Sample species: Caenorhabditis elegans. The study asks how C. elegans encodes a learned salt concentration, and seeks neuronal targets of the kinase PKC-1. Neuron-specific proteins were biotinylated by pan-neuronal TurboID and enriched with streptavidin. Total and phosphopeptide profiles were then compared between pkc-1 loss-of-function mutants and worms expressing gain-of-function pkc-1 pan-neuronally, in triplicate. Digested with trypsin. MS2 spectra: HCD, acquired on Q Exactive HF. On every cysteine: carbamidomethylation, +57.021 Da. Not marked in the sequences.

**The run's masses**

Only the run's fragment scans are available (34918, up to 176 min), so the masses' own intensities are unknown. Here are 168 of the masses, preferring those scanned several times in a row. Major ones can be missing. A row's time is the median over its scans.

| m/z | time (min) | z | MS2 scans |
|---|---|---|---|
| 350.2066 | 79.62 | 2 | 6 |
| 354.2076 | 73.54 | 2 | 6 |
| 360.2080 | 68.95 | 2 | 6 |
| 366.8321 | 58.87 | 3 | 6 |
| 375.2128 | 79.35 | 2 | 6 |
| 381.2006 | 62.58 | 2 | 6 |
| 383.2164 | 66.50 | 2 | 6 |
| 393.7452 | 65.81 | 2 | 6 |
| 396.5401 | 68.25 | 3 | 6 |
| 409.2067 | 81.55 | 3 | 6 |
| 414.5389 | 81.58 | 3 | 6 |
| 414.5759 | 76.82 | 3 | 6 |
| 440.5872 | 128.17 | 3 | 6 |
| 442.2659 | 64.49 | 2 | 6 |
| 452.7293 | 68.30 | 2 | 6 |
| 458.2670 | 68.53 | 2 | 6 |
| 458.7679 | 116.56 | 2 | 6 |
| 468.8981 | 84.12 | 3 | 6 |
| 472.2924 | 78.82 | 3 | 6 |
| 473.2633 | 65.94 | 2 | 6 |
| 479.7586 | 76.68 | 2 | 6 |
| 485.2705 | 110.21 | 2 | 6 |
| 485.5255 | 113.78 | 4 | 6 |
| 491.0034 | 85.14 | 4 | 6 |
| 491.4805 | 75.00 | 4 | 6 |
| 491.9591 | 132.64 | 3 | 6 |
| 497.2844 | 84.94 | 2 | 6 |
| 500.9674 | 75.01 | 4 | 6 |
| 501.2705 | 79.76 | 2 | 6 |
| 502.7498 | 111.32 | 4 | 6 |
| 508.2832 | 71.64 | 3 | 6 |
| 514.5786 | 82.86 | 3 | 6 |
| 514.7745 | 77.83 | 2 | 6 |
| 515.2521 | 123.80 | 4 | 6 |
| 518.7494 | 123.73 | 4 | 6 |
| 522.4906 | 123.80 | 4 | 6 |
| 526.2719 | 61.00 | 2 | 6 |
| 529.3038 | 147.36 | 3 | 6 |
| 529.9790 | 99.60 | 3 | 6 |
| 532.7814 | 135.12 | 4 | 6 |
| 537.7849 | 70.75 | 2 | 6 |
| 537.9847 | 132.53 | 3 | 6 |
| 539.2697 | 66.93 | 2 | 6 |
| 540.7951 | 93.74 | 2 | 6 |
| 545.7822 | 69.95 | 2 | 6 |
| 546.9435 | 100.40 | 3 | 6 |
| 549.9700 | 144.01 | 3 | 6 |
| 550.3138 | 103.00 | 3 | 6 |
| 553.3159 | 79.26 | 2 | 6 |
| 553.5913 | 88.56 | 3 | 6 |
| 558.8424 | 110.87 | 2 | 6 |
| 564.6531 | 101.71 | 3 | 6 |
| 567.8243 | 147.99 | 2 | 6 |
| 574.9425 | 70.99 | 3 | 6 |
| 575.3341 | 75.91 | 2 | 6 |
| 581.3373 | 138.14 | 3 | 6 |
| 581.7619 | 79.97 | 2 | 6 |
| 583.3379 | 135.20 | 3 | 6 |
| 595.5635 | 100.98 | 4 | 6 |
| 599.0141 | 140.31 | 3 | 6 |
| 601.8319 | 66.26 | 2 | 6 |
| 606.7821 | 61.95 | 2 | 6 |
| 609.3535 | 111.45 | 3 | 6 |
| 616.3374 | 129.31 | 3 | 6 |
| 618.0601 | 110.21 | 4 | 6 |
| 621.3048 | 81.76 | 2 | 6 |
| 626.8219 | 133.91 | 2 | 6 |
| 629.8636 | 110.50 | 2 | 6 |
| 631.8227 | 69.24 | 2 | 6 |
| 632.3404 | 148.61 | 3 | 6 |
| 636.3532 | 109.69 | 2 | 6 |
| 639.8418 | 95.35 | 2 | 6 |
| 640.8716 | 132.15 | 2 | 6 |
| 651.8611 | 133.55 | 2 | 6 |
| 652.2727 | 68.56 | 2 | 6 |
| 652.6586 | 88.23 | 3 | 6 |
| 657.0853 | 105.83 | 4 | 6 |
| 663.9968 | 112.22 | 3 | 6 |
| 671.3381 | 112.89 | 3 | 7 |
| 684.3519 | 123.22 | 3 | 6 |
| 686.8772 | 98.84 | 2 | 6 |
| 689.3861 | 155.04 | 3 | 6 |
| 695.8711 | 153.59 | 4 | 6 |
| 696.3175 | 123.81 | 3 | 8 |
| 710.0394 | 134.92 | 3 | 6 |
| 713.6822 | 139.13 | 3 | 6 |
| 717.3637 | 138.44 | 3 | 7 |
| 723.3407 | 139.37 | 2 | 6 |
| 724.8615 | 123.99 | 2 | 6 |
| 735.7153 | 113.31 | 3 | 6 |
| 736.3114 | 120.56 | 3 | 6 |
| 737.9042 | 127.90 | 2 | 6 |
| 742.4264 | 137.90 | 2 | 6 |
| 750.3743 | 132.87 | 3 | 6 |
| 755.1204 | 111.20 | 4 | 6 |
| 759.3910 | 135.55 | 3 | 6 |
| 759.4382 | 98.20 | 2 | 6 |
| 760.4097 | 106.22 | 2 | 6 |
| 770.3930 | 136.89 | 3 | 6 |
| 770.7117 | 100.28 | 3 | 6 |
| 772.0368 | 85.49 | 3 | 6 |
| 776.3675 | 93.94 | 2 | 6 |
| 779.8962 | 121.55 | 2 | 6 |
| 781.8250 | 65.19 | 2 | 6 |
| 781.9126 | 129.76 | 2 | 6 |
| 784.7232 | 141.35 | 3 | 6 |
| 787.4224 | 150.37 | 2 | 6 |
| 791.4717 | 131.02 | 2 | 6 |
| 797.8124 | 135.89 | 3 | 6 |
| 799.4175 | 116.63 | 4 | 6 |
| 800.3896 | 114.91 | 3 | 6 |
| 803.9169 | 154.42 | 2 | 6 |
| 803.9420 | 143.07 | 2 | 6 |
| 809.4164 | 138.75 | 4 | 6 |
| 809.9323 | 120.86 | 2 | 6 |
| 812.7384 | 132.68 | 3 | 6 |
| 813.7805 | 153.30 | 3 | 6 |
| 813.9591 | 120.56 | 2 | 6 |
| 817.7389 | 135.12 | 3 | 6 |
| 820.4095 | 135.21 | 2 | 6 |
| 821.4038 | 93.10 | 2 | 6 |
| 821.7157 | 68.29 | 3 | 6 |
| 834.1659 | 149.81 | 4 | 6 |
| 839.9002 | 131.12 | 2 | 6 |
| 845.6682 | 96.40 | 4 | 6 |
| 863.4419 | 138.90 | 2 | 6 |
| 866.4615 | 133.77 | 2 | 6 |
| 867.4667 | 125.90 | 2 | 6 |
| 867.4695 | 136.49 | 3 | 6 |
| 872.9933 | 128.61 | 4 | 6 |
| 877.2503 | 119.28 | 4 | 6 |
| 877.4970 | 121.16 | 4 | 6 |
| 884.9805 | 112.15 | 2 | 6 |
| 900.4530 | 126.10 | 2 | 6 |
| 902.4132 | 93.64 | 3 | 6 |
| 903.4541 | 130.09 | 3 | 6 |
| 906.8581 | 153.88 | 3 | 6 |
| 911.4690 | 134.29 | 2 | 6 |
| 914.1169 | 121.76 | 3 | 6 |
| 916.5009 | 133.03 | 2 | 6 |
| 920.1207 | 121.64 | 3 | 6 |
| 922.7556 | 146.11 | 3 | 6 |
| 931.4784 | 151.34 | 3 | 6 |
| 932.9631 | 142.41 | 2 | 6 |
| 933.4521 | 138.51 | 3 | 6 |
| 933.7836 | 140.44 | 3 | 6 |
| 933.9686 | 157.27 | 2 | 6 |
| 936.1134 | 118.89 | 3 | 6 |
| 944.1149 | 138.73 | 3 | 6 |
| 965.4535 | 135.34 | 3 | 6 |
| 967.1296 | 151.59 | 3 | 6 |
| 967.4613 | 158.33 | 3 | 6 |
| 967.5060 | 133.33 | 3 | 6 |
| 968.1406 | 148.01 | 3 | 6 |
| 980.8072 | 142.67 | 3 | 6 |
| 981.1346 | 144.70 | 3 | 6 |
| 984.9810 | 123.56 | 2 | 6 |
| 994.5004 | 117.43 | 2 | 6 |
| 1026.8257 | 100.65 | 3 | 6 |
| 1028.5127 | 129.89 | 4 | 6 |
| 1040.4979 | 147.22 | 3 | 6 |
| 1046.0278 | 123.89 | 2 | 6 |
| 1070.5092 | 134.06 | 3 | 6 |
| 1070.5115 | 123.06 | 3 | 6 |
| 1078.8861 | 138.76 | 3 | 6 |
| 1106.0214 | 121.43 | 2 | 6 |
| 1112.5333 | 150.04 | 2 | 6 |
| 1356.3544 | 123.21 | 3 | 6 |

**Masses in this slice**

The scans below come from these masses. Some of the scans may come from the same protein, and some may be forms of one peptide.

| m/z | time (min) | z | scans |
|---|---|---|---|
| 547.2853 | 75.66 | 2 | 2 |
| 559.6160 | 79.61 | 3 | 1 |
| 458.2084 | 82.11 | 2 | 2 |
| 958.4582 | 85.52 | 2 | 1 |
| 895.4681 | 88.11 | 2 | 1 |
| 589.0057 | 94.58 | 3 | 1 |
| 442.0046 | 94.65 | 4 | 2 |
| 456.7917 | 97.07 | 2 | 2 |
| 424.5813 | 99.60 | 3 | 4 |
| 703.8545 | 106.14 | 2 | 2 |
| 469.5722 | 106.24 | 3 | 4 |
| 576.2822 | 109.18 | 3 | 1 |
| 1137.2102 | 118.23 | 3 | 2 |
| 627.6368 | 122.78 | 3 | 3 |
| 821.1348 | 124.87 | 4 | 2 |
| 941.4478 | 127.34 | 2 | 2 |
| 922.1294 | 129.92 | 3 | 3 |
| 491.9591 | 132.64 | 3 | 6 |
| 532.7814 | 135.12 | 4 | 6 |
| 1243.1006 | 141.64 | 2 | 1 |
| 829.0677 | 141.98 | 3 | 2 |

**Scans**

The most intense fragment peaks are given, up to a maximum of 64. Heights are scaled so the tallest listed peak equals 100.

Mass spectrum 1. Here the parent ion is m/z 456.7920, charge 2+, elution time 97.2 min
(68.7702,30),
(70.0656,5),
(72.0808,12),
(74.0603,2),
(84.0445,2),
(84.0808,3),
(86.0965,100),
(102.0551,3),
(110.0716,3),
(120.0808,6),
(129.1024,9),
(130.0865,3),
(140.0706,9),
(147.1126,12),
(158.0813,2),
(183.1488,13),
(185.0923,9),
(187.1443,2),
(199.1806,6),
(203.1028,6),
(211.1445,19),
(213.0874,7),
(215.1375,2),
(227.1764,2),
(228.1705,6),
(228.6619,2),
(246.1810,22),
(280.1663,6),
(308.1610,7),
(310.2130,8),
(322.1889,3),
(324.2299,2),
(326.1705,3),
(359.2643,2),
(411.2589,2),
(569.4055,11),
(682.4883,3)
Best hit: ETLLPIVK
Conf.: 0.99
Other possibilities: none close
Source protein: UTP--glucose-1-phosphate uridylyltransferase (rml-1, Q9XUS6)
Ions assigned: immonium P = 70.0656 | immonium V = 72.0808 | immonium T = 74.0603 | immonium E-H2O = 84.0445 | immonium K-NH3 = 84.0808 | immonium L/I = 86.0965 | a1 = 102.0551 | y1-H2O = 129.1024 | y1-NH3 = 130.0865 | y1 = 147.1126 | internal LP-CO = 183.1488 | internal TL-CO = 187.1443 | internal LL-CO = 199.1806 | a2 = 203.1028 | internal LP = 211.1445 | b2-H2O = 213.0874 | internal TL = 215.1375 | internal LL = 227.1764 | y2-H2O = 228.1705 | y4++ = 228.6619 | y2 = 246.1810 | internal PIV = 310.2130 | internal LLP = 324.2299 | b3-H2O = 326.1705 | y3 = 359.2643 | y5 = 569.4055 | y6 = 682.4883

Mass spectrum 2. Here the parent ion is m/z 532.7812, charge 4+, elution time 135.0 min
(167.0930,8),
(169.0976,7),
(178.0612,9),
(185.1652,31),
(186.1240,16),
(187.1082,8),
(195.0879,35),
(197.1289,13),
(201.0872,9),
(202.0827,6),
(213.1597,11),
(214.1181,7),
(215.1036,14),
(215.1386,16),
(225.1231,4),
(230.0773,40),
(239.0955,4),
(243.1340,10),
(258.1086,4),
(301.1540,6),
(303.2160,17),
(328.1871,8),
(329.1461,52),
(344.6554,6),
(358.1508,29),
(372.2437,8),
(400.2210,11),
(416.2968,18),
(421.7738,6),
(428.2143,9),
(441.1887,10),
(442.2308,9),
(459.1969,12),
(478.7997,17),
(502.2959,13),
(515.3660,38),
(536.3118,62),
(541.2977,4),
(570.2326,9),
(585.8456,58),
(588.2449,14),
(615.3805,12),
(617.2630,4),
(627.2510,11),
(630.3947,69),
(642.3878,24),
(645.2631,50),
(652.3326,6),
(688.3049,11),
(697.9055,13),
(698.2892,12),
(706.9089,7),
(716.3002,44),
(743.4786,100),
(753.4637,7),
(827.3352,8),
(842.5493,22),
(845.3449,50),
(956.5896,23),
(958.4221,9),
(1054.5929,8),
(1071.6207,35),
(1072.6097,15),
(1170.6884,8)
Best hit: GHYTEGAELVDNVLDVIRK
Conf.: 0.99
Other possibilities: none close
Source protein: Tubulin beta-2 chain (tbb-2, P52275)
Ions assigned: a2 = 167.0930 | internal LV-CO = 185.1652 | internal NV-CO = 186.1240 | internal VD-CO = 187.1082 | b2 = 195.0879 | internal AE = 201.0872 | internal DN-CO = 202.0827 | internal LV = 213.1597 | internal NV = 214.1181 | internal VD = 215.1036 | internal EL-CO = 215.1386 | internal EL-H2O = 225.1231 | internal DN = 230.0773 | internal EL = 243.1340 | internal EGA = 258.1086 | y2 = 303.2160 | internal LVD = 328.1871 | internal VDN = 329.1461 | b3 = 358.1508 | y6++ = 372.2437 | y3 = 416.2968 | y7++ = 421.7738 | internal VDNV = 428.2143 | b4-H2O = 441.1887 | internal LVDN = 442.2308 | b4 = 459.1969 | y8++ = 478.7997 | y4 = 515.3660 | y9++ = 536.3118 | b5-H2O = 570.2326 | y10++ = 585.8456 | b5 = 588.2449 | b6-H2O = 627.2510 | y5 = 630.3947 | y11++ = 642.3878 | b6 = 645.2631 | a7 = 688.3049 | y12-H2O++ = 697.9055 | b7-H2O = 698.2892 | y12++ = 706.9089 | b7 = 716.3002 | y6 = 743.4786 | b8-H2O = 827.3352 | y7 = 842.5493 | b8 = 845.3449 | y8 = 956.5896 | b9 = 958.4221 | y9-NH3 = 1054.5929 | y9 = 1071.6207 | y10 = 1170.6884

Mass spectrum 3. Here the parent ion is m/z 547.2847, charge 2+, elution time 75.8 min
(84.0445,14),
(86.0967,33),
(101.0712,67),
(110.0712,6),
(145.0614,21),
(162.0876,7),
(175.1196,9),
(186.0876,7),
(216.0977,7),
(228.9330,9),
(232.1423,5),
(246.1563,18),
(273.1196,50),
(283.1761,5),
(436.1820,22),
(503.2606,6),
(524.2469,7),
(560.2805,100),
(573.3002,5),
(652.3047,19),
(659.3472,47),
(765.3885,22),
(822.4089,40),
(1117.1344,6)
Best hit: GGTLIQYEGR
Conf.: 0.99
Other possibilities: none close
Source protein: UTP--glucose-1-phosphate uridylyltransferase (rml-1, Q9XUS6)
Ions assigned: immonium E-H2O = 84.0445 | immonium L/I = 86.0967 | immonium Q = 101.0712 | y1 = 175.1196 | b3 = 216.0977 | y2 = 232.1423 | y4 = 524.2469 | y5 = 652.3047 | y6 = 765.3885

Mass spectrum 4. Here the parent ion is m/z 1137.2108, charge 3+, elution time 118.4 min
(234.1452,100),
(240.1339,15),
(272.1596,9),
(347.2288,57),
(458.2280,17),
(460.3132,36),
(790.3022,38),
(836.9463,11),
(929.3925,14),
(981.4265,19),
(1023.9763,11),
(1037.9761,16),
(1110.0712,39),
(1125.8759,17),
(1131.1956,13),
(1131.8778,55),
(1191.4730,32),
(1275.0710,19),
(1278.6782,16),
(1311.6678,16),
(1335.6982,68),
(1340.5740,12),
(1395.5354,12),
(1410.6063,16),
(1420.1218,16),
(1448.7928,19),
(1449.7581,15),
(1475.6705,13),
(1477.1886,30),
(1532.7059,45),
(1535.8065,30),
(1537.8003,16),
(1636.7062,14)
Best hit: KEAEGCDCLQGFQLTHSLGGGTGSGMGTLLISK
Conf.: 0.90
Other possibilities: none close
Source protein: Tubulin beta-2 chain (tbb-2, P52275)
Ions assigned: y2 = 234.1452 | b2-H2O = 240.1339 | internal GTL = 272.1596 | y3 = 347.2288 | b4 = 458.2280 | y4 = 460.3132 | b7 = 790.3022 | y18++ = 836.9463 | b16-NH3++ = 929.3925 | b17++ = 981.4265 | b18++ = 1037.9761 | y23++ = 1110.0712 | precursor-H2O+++ = 1131.1956 | b10 = 1191.4730 | y14 = 1278.6782 | y15 = 1335.6982 | b28-NH3++ = 1410.6063 | y16 = 1448.7928 | b29++ = 1475.6705 | y30-NH3++ = 1532.7059 | y17 = 1535.8065 | b14 = 1636.7062

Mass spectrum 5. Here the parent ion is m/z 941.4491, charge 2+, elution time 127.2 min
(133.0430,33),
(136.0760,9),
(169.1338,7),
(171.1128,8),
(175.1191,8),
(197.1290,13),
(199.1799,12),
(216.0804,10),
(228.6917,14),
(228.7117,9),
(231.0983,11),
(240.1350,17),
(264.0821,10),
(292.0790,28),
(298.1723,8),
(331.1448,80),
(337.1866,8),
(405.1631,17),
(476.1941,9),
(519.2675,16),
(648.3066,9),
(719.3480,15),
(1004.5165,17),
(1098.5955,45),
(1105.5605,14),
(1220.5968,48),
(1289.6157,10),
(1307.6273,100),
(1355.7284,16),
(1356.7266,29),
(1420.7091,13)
Best hit: AVCMLSN[Deamidated]TTAIAEAWSR
Conf.: 0.99
Other possibilities: none close
Source protein: Tubulin alpha-2 chain (tba-2, P34690)
Ions assigned: immonium C(cam) = 133.0430 | b2 = 171.1128 | y1 = 175.1191 | internal CM-CO = 264.0821 | internal CM = 292.0790 | b3 = 331.1448 | internal CML = 405.1631 | y4 = 519.2675 | y5 = 648.3066 | y6 = 719.3480 | y9 = 1004.5165 | y10 = 1105.5605 | y11 = 1220.5968 | y12-H2O = 1289.6157 | y12 = 1307.6273 | y13 = 1420.7091

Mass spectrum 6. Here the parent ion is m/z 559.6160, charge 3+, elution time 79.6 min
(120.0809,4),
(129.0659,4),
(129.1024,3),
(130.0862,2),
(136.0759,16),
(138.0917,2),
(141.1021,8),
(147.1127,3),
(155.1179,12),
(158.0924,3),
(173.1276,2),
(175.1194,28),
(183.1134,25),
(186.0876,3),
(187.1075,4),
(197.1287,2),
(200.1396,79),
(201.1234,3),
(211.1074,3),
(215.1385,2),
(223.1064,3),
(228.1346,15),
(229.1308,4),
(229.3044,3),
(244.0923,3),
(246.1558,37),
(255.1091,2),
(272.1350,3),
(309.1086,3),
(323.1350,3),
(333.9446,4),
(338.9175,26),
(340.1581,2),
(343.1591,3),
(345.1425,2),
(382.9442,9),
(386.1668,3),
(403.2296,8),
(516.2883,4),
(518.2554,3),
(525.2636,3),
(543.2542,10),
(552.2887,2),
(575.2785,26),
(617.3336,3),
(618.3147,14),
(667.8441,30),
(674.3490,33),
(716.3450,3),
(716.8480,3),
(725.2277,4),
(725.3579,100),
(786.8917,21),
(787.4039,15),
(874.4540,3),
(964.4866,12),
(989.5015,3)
Best hit: NLDVDRPSYTNLNR
Conf.: 0.99
Other possibilities: none close
Source protein: a variant or close relative of Tubulin alpha-2 chain (tba-2, P34690)
Ions assigned: immonium Y = 136.0759 | y1-NH3 = 158.0924 | y1 = 175.1194 | a2 = 200.1396 | b2-NH3 = 211.1074 | b2 = 228.1346 | y2-NH3 = 272.1350 | b3 = 343.1591 | y4 = 516.2883 | y9-NH3++ = 552.2887 | y5 = 617.3336 | y10++ = 618.3147 | y11++ = 667.8441 | y12-H2O++ = 716.3450 | y12-NH3++ = 716.8480 | y12++ = 725.3579 | y8 = 964.4866
Further peaks fit a co-eluting peptide: GADSLVGDVER/2 at m/z 559.28, with b2 = 129.0659 | b3 = 244.0923 | y3 = 403.2296 | y4 = 518.2554 | y5 = 575.2785 | y6 = 674.3490

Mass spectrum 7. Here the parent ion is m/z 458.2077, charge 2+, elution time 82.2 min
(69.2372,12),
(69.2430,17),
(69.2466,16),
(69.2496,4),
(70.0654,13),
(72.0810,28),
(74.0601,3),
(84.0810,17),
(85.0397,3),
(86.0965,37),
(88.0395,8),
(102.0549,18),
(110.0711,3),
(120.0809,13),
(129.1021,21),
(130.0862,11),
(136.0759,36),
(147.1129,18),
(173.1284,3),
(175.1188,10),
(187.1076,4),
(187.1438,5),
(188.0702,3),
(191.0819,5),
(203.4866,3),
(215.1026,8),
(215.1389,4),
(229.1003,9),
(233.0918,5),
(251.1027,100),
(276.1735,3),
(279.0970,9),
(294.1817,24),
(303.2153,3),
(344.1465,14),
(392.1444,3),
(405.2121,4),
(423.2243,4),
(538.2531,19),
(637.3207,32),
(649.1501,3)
Best hit: DYVDEFK
Conf.: 0.99
Other possibilities: none close
Source protein: UTP--glucose-1-phosphate uridylyltransferase (rml-1, Q9XUS6)
Ions assigned: immonium V = 72.0810 | immonium K-NH3 = 84.0810 | a1 = 88.0395 | immonium E = 102.0549 | immonium F = 120.0809 | y1-H2O = 129.1021 | y1-NH3 = 130.0862 | immonium Y = 136.0759 | y1 = 147.1129 | internal VD-CO = 187.1076 | internal VD = 215.1026 | a2 = 251.1027 | y2-H2O = 276.1735 | b2 = 279.0970 | y2 = 294.1817 | internal VDE = 344.1465 | internal DEF = 392.1444 | y3-H2O = 405.2121 | y3 = 423.2243 | y4 = 538.2531 | y5 = 637.3207

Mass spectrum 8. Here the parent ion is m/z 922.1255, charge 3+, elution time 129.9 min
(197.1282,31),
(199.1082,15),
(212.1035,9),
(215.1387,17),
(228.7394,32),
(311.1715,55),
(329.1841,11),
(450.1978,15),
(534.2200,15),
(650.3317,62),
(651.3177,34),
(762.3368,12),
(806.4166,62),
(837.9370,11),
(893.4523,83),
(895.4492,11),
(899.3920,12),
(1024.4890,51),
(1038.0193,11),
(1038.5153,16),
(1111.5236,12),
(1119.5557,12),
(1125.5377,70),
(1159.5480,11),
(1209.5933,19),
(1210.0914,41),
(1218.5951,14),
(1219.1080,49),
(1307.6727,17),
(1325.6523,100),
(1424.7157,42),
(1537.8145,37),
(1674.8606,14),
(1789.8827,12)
Best hit: LTNPTYGDLN[Deamidated]HLVSLTMSGVTTCLR
Conf.: 0.98
Other possibilities: none close
Source protein: Tubulin beta-2 chain (tbb-2, P52275)
Ions assigned: b2-H2O = 197.1282 | internal PT = 199.1082 | internal NP = 212.1035 | b2 = 215.1387 | b3-H2O = 311.1715 | b3 = 329.1841 | internal PTYGD = 534.2200 | y5 = 650.3317 | y7 = 806.4166 | y15++ = 837.9370 | y8 = 893.4523 | y16++ = 895.4492 | y9 = 1024.4890 | y19++ = 1038.0193 | y19++ isotope = 1038.5153 | y20++ = 1119.5557 | y10 = 1125.5377 | y22-H2O++ = 1209.5933 | y22-NH3++ = 1210.0914 | y22++ = 1218.5951 | y12 = 1325.6523 | y13 = 1424.7157 | y14 = 1537.8145 | y15 = 1674.8606 | y16 = 1789.8827

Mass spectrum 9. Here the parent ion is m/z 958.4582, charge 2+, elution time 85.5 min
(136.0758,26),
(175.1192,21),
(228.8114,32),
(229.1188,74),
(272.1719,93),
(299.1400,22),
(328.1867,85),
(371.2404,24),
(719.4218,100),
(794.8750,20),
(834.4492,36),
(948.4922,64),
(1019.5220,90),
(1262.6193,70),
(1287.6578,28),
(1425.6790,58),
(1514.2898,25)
Best hit: IDVYYNEANN[Deamidated]GKYVPR
Conf.: 0.99
Other possibilities: none close
Source protein: Tubulin beta-2 chain (tbb-2, P52275)
Ions assigned: immonium Y = 136.0758 | y1 = 175.1192 | b2 = 229.1188 | y2 = 272.1719 | b3 = 328.1867 | y3 = 371.2404 | y6 = 719.4218 | y13++ = 794.8750 | y7 = 834.4492 | y8 = 948.4922 | y9 = 1019.5220 | y11 = 1262.6193 | y12 = 1425.6790

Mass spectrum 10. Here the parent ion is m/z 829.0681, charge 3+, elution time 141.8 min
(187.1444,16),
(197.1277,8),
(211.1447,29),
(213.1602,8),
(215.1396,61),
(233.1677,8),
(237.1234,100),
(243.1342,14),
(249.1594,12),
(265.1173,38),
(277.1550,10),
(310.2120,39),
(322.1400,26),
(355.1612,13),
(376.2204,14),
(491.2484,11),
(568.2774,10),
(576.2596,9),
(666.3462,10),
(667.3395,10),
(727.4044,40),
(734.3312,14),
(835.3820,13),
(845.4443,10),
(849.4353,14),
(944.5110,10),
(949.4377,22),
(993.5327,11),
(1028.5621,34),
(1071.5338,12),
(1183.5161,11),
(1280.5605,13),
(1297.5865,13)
Best hit: TYGVDVPLVLMNSFNTNEDTQK
Conf.: 0.99
Other possibilities: none close
Source protein: UTP--glucose-1-phosphate uridylyltransferase (rml-1, Q9XUS6)
Ions assigned: internal VP = 197.1277 | internal PL = 211.1447 | internal LV = 213.1602 | a2 = 237.1234 | b2 = 265.1173 | internal VPL = 310.2120 | b3 = 322.1400 | y3 = 376.2204 | y4 = 491.2484 | y6 = 734.3312 | y7 = 835.3820 | b8 = 845.4443 | b9 = 944.5110 | y8 = 949.4377 | y10 = 1183.5161 | y11-NH3 = 1280.5605 | y11 = 1297.5865

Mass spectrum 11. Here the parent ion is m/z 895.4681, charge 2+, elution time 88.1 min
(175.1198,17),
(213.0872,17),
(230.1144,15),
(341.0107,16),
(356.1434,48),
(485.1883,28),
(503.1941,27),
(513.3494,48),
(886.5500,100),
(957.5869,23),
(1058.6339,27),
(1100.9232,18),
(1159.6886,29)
Best hit: [Acetyl]-TETEQTTAPIYPLKR
Conf.: 0.99
Other possibilities: none close
Source protein: Eukaryotic translation initiation factor 4E-1 (ife-1, O45551)
Ions assigned: y1 = 175.1198 | internal QT = 230.1144 | b3-H2O = 356.1434 | b4-H2O = 485.1883 | b4 = 503.1941 | y4 = 513.3494 | y7 = 886.5500 | y8 = 957.5869 | y9 = 1058.6339 | y10 = 1159.6886

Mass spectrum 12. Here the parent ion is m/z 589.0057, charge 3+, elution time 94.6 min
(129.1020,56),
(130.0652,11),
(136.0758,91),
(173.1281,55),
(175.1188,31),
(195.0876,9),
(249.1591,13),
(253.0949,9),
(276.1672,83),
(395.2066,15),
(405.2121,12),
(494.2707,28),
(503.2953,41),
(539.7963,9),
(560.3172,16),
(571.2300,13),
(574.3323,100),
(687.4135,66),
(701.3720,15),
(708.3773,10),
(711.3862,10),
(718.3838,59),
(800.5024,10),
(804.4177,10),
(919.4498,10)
Best hit: SLGHVVDKELIASQLR
Conf.: 0.99
Other possibilities: none close
Source protein: UTP--glucose-1-phosphate uridylyltransferase (rml-1, Q9XUS6)
Ions assigned: a2 = 173.1281 | y1 = 175.1188 | internal GH = 195.0876 | b4 = 395.2066 | b5 = 494.2707 | y4 = 503.2953 | b10++ = 539.7963 | y5 = 574.3323 | y6 = 687.4135 | b7 = 708.3773 | y7 = 800.5024

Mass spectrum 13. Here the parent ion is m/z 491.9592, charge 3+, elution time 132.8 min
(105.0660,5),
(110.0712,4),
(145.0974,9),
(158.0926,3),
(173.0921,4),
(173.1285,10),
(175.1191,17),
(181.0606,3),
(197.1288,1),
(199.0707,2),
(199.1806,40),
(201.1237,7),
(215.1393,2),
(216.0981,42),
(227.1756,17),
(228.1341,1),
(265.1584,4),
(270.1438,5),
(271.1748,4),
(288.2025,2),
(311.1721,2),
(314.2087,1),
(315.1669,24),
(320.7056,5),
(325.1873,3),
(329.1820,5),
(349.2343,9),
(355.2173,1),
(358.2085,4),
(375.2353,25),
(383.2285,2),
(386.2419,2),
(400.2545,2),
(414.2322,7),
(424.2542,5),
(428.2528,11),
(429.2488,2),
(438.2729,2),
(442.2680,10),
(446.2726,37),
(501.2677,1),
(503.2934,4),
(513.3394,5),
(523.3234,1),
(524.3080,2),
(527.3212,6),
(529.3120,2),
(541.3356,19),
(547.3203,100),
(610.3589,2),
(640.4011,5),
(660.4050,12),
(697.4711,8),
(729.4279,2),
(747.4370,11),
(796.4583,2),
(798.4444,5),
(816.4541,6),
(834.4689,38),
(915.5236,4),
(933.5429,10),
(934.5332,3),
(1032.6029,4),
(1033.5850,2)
Best hit: IISQVVSSITASLR
Conf.: 0.99
Other possibilities: none close
Source protein: Tubulin alpha-2 chain (tba-2, P34690)
Ions assigned: internal TA-CO = 145.0974 | y1-NH3 = 158.0926 | internal TA = 173.0921 | internal IS-CO = 173.1285 | y1 = 175.1191 | internal IT-H2O = 197.1288 | a2 = 199.1806 | internal IS = 201.1237 | internal IT = 215.1393 | internal SQ = 216.0981 | b2 = 227.1756 | internal QV = 228.1341 | y5-H2O++ = 265.1584 | y2-NH3 = 271.1748 | y2 = 288.2025 | internal ISQ-H2O = 311.1721 | b3 = 314.2087 | internal SQV = 315.1669 | internal ISQ = 329.1820 | y3-NH3 = 358.2085 | y3 = 375.2353 | internal SQVV = 414.2322 | b4-H2O = 424.2542 | internal ISQV = 428.2528 | y4-NH3 = 429.2488 | b4 = 442.2680 | y4 = 446.2726 | a5 = 513.3394 | b5-H2O = 523.3234 | b5-NH3 = 524.3080 | y5-H2O = 529.3120 | b5 = 541.3356 | y5 = 547.3203 | b6 = 640.4011 | y6 = 660.4050 | y7-H2O = 729.4279 | y7 = 747.4370 | b8-H2O = 796.4583 | y8-H2O = 816.4541 | y8 = 834.4689 | y9-H2O = 915.5236 | y9 = 933.5429 | y10 = 1032.6029

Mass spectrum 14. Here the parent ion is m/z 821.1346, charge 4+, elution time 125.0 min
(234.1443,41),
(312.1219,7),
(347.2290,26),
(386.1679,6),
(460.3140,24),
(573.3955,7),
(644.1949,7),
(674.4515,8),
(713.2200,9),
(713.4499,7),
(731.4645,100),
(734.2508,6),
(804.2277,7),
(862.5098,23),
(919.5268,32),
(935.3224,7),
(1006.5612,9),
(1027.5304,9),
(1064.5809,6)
Against scan 4, the neutral mass is about 128.10 Da lighter. Shared peaks include that scan's y2, y3 and y4.
Best hit: EAEGCDCLQGFQLTHSLGGGTGSGMGTLLISK
Conf.: 0.90
Other possibilities: none close
Source protein: Tubulin beta-2 chain (tbb-2, P52275)
Ions assigned: y2 = 234.1443 | b3-H2O = 312.1219 | y3 = 347.2290 | y4 = 460.3140 | y5 = 573.3955 | b6-H2O = 644.1949 | y6 = 674.4515 | y7-H2O = 713.4499 | y7 = 731.4645 | b7-H2O = 804.2277 | y8 = 862.5098 | y9 = 919.5268 | b8 = 935.3224 | y10 = 1006.5612

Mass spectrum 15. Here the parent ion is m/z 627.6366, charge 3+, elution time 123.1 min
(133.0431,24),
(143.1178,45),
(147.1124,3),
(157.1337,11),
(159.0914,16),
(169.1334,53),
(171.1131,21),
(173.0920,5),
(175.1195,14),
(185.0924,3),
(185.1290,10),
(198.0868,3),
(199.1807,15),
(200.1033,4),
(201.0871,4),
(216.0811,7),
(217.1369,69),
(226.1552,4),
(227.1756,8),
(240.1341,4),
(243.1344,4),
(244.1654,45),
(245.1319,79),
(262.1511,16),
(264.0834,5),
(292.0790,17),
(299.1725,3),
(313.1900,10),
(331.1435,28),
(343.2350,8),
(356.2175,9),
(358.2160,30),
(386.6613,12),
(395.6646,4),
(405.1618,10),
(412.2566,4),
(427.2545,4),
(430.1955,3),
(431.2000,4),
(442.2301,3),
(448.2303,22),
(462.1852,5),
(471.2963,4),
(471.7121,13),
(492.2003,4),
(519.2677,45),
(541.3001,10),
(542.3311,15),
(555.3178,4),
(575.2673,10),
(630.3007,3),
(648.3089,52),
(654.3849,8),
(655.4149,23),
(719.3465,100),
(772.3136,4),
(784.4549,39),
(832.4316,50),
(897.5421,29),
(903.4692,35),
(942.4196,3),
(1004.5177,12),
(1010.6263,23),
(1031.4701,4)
Relative to scan 5, this peptide measures about 1.00 Da lighter. The peaks in common include scan 5's b2, b3, y1, y4, y5, y6 and y9.
Best hit: AVCMLSNTTAIAEAWSR
Conf.: 0.99
Other possibilities: none close
Source protein: Tubulin alpha-2 chain (tba-2, P34690)
Ions assigned: immonium C(cam) = 133.0431 | a2 = 143.1178 | internal AI-CO = 157.1337 | immonium W = 159.0914 | b2 = 171.1131 | internal TA = 173.0920 | y1 = 175.1195 | internal AI = 185.1290 | internal AE = 201.0871 | internal ML-CO = 217.1369 | internal ML = 245.1319 | y2 = 262.1511 | internal CM-CO = 264.0834 | internal CM = 292.0790 | b3 = 331.1435 | internal CML = 405.1618 | y3-NH3 = 431.2000 | y3 = 448.2303 | b4 = 462.1852 | y4 = 519.2677 | b5 = 575.2673 | y5-H2O = 630.3007 | y5 = 648.3089 | y6 = 719.3465 | y7 = 832.4316 | y8 = 903.4692 | y9 = 1004.5177 | b10-H2O = 1031.4701

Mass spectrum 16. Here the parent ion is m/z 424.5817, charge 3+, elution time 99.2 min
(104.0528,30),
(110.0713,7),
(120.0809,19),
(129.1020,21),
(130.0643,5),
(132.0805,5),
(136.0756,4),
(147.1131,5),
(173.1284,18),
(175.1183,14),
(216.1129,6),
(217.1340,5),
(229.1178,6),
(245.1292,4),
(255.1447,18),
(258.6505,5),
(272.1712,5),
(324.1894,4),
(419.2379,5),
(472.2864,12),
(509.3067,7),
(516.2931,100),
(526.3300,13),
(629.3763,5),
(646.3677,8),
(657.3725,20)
Best hit: KLAVNMVPFPR
Conf.: 0.99
Other possibilities: none close
Source protein: Tubulin beta-2 chain (tbb-2, P52275) (or a close relative)
Ions assigned: immonium M = 104.0528 | immonium F = 120.0809 | y1 = 175.1183 | internal PF-CO = 217.1340 | internal PF = 245.1292 | y2-NH3 = 255.1447 | y4++ = 258.6505 | y2 = 272.1712 | y3 = 419.2379 | b5-NH3 = 509.3067 | y4 = 516.2931 | b5 = 526.3300 | a6 = 629.3763 | b6 = 657.3725

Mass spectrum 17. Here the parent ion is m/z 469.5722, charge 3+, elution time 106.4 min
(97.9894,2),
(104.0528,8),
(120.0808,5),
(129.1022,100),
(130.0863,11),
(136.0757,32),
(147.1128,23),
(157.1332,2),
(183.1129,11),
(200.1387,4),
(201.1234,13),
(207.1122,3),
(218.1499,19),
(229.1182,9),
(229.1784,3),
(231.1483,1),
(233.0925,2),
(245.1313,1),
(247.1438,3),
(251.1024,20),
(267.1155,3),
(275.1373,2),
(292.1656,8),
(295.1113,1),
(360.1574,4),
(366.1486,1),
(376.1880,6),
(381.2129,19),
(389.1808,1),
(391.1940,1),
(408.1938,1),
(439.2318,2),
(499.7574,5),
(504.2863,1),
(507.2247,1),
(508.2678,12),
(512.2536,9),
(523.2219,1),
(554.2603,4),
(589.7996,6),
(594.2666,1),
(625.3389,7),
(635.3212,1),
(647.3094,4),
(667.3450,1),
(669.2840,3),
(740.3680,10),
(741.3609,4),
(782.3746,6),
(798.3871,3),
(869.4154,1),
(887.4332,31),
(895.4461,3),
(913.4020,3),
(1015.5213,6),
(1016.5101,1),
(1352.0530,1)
Best hit: LDYKFDLMYAK
Conf.: 0.99
Other possibilities: none close
Source protein: Tubulin alpha-2 chain (tba-2, P34690)
Ions assigned: immonium M = 104.0528 | immonium F = 120.0808 | y1-H2O = 129.1022 | y1-NH3 = 130.0863 | immonium Y = 136.0757 | y1 = 147.1128 | y2-H2O = 200.1387 | a2 = 201.1234 | y2 = 218.1499 | b2 = 229.1182 | internal LM = 245.1313 | internal MY-CO = 267.1155 | internal YK = 292.1656 | internal MY = 295.1113 | internal DLM = 360.1574 | internal MYA = 366.1486 | internal FDL = 376.1880 | y3 = 381.2129 | internal LMY = 408.1938 | internal YKF = 439.2318 | y8-NH3++ = 499.7574 | internal FDLM = 507.2247 | y8++ = 508.2678 | y4 = 512.2536 | internal DLMY = 523.2219 | internal DYKF = 554.2603 | y9++ = 589.7996 | y5 = 625.3389 | y10++ = 647.3094 | b5 = 667.3450 | y6 = 740.3680 | b6 = 782.3746 | y7-H2O = 869.4154 | y7 = 887.4332 | y8 = 1015.5213

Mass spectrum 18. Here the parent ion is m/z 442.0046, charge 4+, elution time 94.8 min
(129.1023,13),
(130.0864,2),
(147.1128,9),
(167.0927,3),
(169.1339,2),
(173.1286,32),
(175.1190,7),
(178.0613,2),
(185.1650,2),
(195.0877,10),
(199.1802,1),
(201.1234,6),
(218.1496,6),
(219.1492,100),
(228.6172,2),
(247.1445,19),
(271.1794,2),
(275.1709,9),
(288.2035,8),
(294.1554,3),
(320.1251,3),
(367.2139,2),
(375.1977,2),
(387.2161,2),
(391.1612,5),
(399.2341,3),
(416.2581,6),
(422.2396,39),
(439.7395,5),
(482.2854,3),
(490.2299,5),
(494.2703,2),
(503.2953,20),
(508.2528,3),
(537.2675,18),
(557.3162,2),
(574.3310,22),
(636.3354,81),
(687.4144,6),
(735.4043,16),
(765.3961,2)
Same neutral mass as scan 12, in a different charge state and at about the same time. Recurring here: scan 12's b5, y1, y4, y5 and y6.
Best hit: SLGHVVDKELIASQLR
Conf.: 0.99
Other possibilities: none close
Source protein: UTP--glucose-1-phosphate uridylyltransferase (rml-1, Q9XUS6)
Ions assigned: a2 = 173.1286 | y1 = 175.1190 | b2 = 201.1234 | y2-NH3 = 271.1794 | y2 = 288.2035 | internal GHV = 294.1554 | y3-NH3 = 399.2341 | y3 = 416.2581 | b5 = 494.2703 | y4 = 503.2953 | y5 = 574.3310 | y6 = 687.4144

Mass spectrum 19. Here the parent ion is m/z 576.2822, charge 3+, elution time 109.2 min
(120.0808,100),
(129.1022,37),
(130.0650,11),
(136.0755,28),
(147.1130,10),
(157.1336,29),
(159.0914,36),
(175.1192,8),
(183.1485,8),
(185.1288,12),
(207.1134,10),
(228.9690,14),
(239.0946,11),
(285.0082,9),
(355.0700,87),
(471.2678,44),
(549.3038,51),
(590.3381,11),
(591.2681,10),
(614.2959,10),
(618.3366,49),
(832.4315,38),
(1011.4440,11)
Best hit: RSVQFVDWCPTGFK
Conf.: 0.90
Other possibilities: none close
Source protein: a variant or close relative of Tubulin alpha-2 chain (tba-2, P34690)
Ions assigned: immonium F = 120.0808 | y1-H2O = 129.1022 | y1 = 147.1130 | immonium W = 159.0914 | b4 = 471.2678 | y5 = 549.3038 | a5 = 590.3381 | b5 = 618.3366 | b7 = 832.4315

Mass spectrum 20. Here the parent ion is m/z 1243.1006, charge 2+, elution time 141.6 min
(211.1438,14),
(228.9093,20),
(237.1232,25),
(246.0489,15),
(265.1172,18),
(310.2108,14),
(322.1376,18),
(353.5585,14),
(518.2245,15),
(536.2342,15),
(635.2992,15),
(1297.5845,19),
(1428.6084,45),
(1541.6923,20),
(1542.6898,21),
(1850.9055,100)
Same neutral mass as scan 10, at another charge and at about the same time. Shared peaks include scan 10's b2, b3 and y11.
Best hit: TYGVDVPLVLMNSFNTNEDTQK
Conf.: 0.90
Other possibilities: none close
Source protein: UTP--glucose-1-phosphate uridylyltransferase (rml-1, Q9XUS6)
Ions assigned: internal PL = 211.1438 | a2 = 237.1232 | b2 = 265.1172 | internal VPL = 310.2108 | b3 = 322.1376 | b5-H2O = 518.2245 | b5 = 536.2342 | b6 = 635.2992 | y11 = 1297.5845 | y12 = 1428.6084 | y13 = 1541.6923 | y13 isotope = 1542.6898 | y16 = 1850.9055

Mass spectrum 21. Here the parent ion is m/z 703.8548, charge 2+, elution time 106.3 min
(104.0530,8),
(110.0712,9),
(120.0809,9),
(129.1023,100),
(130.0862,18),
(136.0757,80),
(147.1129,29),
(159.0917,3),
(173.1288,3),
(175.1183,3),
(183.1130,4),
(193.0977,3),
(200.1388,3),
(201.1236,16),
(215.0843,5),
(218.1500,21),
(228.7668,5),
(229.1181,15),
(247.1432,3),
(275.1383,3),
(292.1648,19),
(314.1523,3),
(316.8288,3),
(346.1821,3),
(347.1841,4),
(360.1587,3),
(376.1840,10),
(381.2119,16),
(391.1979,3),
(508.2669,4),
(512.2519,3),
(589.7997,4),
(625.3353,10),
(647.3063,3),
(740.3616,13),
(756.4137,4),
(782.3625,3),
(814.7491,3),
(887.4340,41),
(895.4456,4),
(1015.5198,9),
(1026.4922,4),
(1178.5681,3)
The same neutral mass as scan 17, at another charge and at about the same time. Shared peaks include that scan's y4, y5, y6, y7, y8, y8++, y9++ and y10++.
Best hit: LDYKFDLMYAK
Conf.: 0.99
Other possibilities: none close
Source protein: Tubulin alpha-2 chain (tba-2, P34690)
Ions assigned: immonium M = 104.0530 | immonium F = 120.0809 | y1-H2O = 129.1023 | y1-NH3 = 130.0862 | immonium Y = 136.0757 | y1 = 147.1129 | y2-H2O = 200.1388 | a2 = 201.1236 | y2 = 218.1500 | b2 = 229.1181 | internal YK = 292.1648 | internal DLM = 360.1587 | internal FDL = 376.1840 | y3 = 381.2119 | internal KFD = 391.1979 | y8++ = 508.2669 | y4 = 512.2519 | y9++ = 589.7997 | y5 = 625.3353 | y10++ = 647.3063 | y6 = 740.3616 | b6 = 782.3625 | y7 = 887.4340 | b7 = 895.4456 | y8 = 1015.5198 | b8 = 1026.4922 | y9 = 1178.5681

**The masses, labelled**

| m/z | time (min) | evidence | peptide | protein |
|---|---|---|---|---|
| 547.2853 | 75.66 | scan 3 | GGTLIQYEGR | rml-1 |
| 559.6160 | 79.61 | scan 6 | NLDVDRPSYTNLNR | a variant or close relative of tba-2 |
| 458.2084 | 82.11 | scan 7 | DYVDEFK | rml-1 |
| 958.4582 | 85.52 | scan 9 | IDVYYNEANN[Deamidated]GKYVPR | tbb-2 |
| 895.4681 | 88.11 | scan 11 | [Acetyl]-TETEQTTAPIYPLKR | ife-1 |
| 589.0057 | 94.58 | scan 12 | SLGHVVDKELIASQLR | rml-1 |
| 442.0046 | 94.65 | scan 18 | SLGHVVDKELIASQLR | rml-1 |
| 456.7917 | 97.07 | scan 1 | ETLLPIVK | rml-1 |
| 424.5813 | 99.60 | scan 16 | KLAVNMVPFPR | tbb-2 (or a close relative) |
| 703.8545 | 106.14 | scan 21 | LDYKFDLMYAK | tba-2 |
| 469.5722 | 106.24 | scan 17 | LDYKFDLMYAK | tba-2 |
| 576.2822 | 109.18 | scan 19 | RSVQFVDWCPTGFK | a variant or close relative of tba-2 |
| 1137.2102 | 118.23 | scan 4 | KEAEGCDCLQGFQLTHSLGGGTGSGMGTLLISK | tbb-2 |
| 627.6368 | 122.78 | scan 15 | AVCMLSNTTAIAEAWSR | tba-2 |
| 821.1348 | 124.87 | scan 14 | EAEGCDCLQGFQLTHSLGGGTGSGMGTLLISK | tbb-2 |
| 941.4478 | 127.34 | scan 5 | AVCMLSN[Deamidated]TTAIAEAWSR | tba-2 |
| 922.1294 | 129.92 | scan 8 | LTNPTYGDLN[Deamidated]HLVSLTMSGVTTCLR | tbb-2 |
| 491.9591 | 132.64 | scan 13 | IISQVVSSITASLR | tba-2 |
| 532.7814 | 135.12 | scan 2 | GHYTEGAELVDNVLDVIRK | tbb-2 |
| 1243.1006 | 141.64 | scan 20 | TYGVDVPLVLMNSFNTNEDTQK | rml-1 |
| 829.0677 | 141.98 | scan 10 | TYGVDVPLVLMNSFNTNEDTQK | rml-1 |

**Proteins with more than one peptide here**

- Scans 1, 3, 7, 10, 12, 18 and 20: 5 peptides of UTP--glucose-1-phosphate uridylyltransferase (rml-1, Q9XUS6). These scans cover residues 93-108, 154-175, 201-208, 293-302 and 314-320 of its 509 residues.
- Scans 2, 4, 8, 9, 14 and 16: 6 peptides of Tubulin beta-2 chain (tbb-2, P52275). These scans cover residues 47-62, 104-154, 217-241 and 252-262 of its 450 residues. 1 of the peptides could also come from a close relative.
- Scans 5, 6, 13, 15, 17, 19 and 21: 5 peptides of Tubulin alpha-2 chain (tba-2, P34690) or of its close relatives.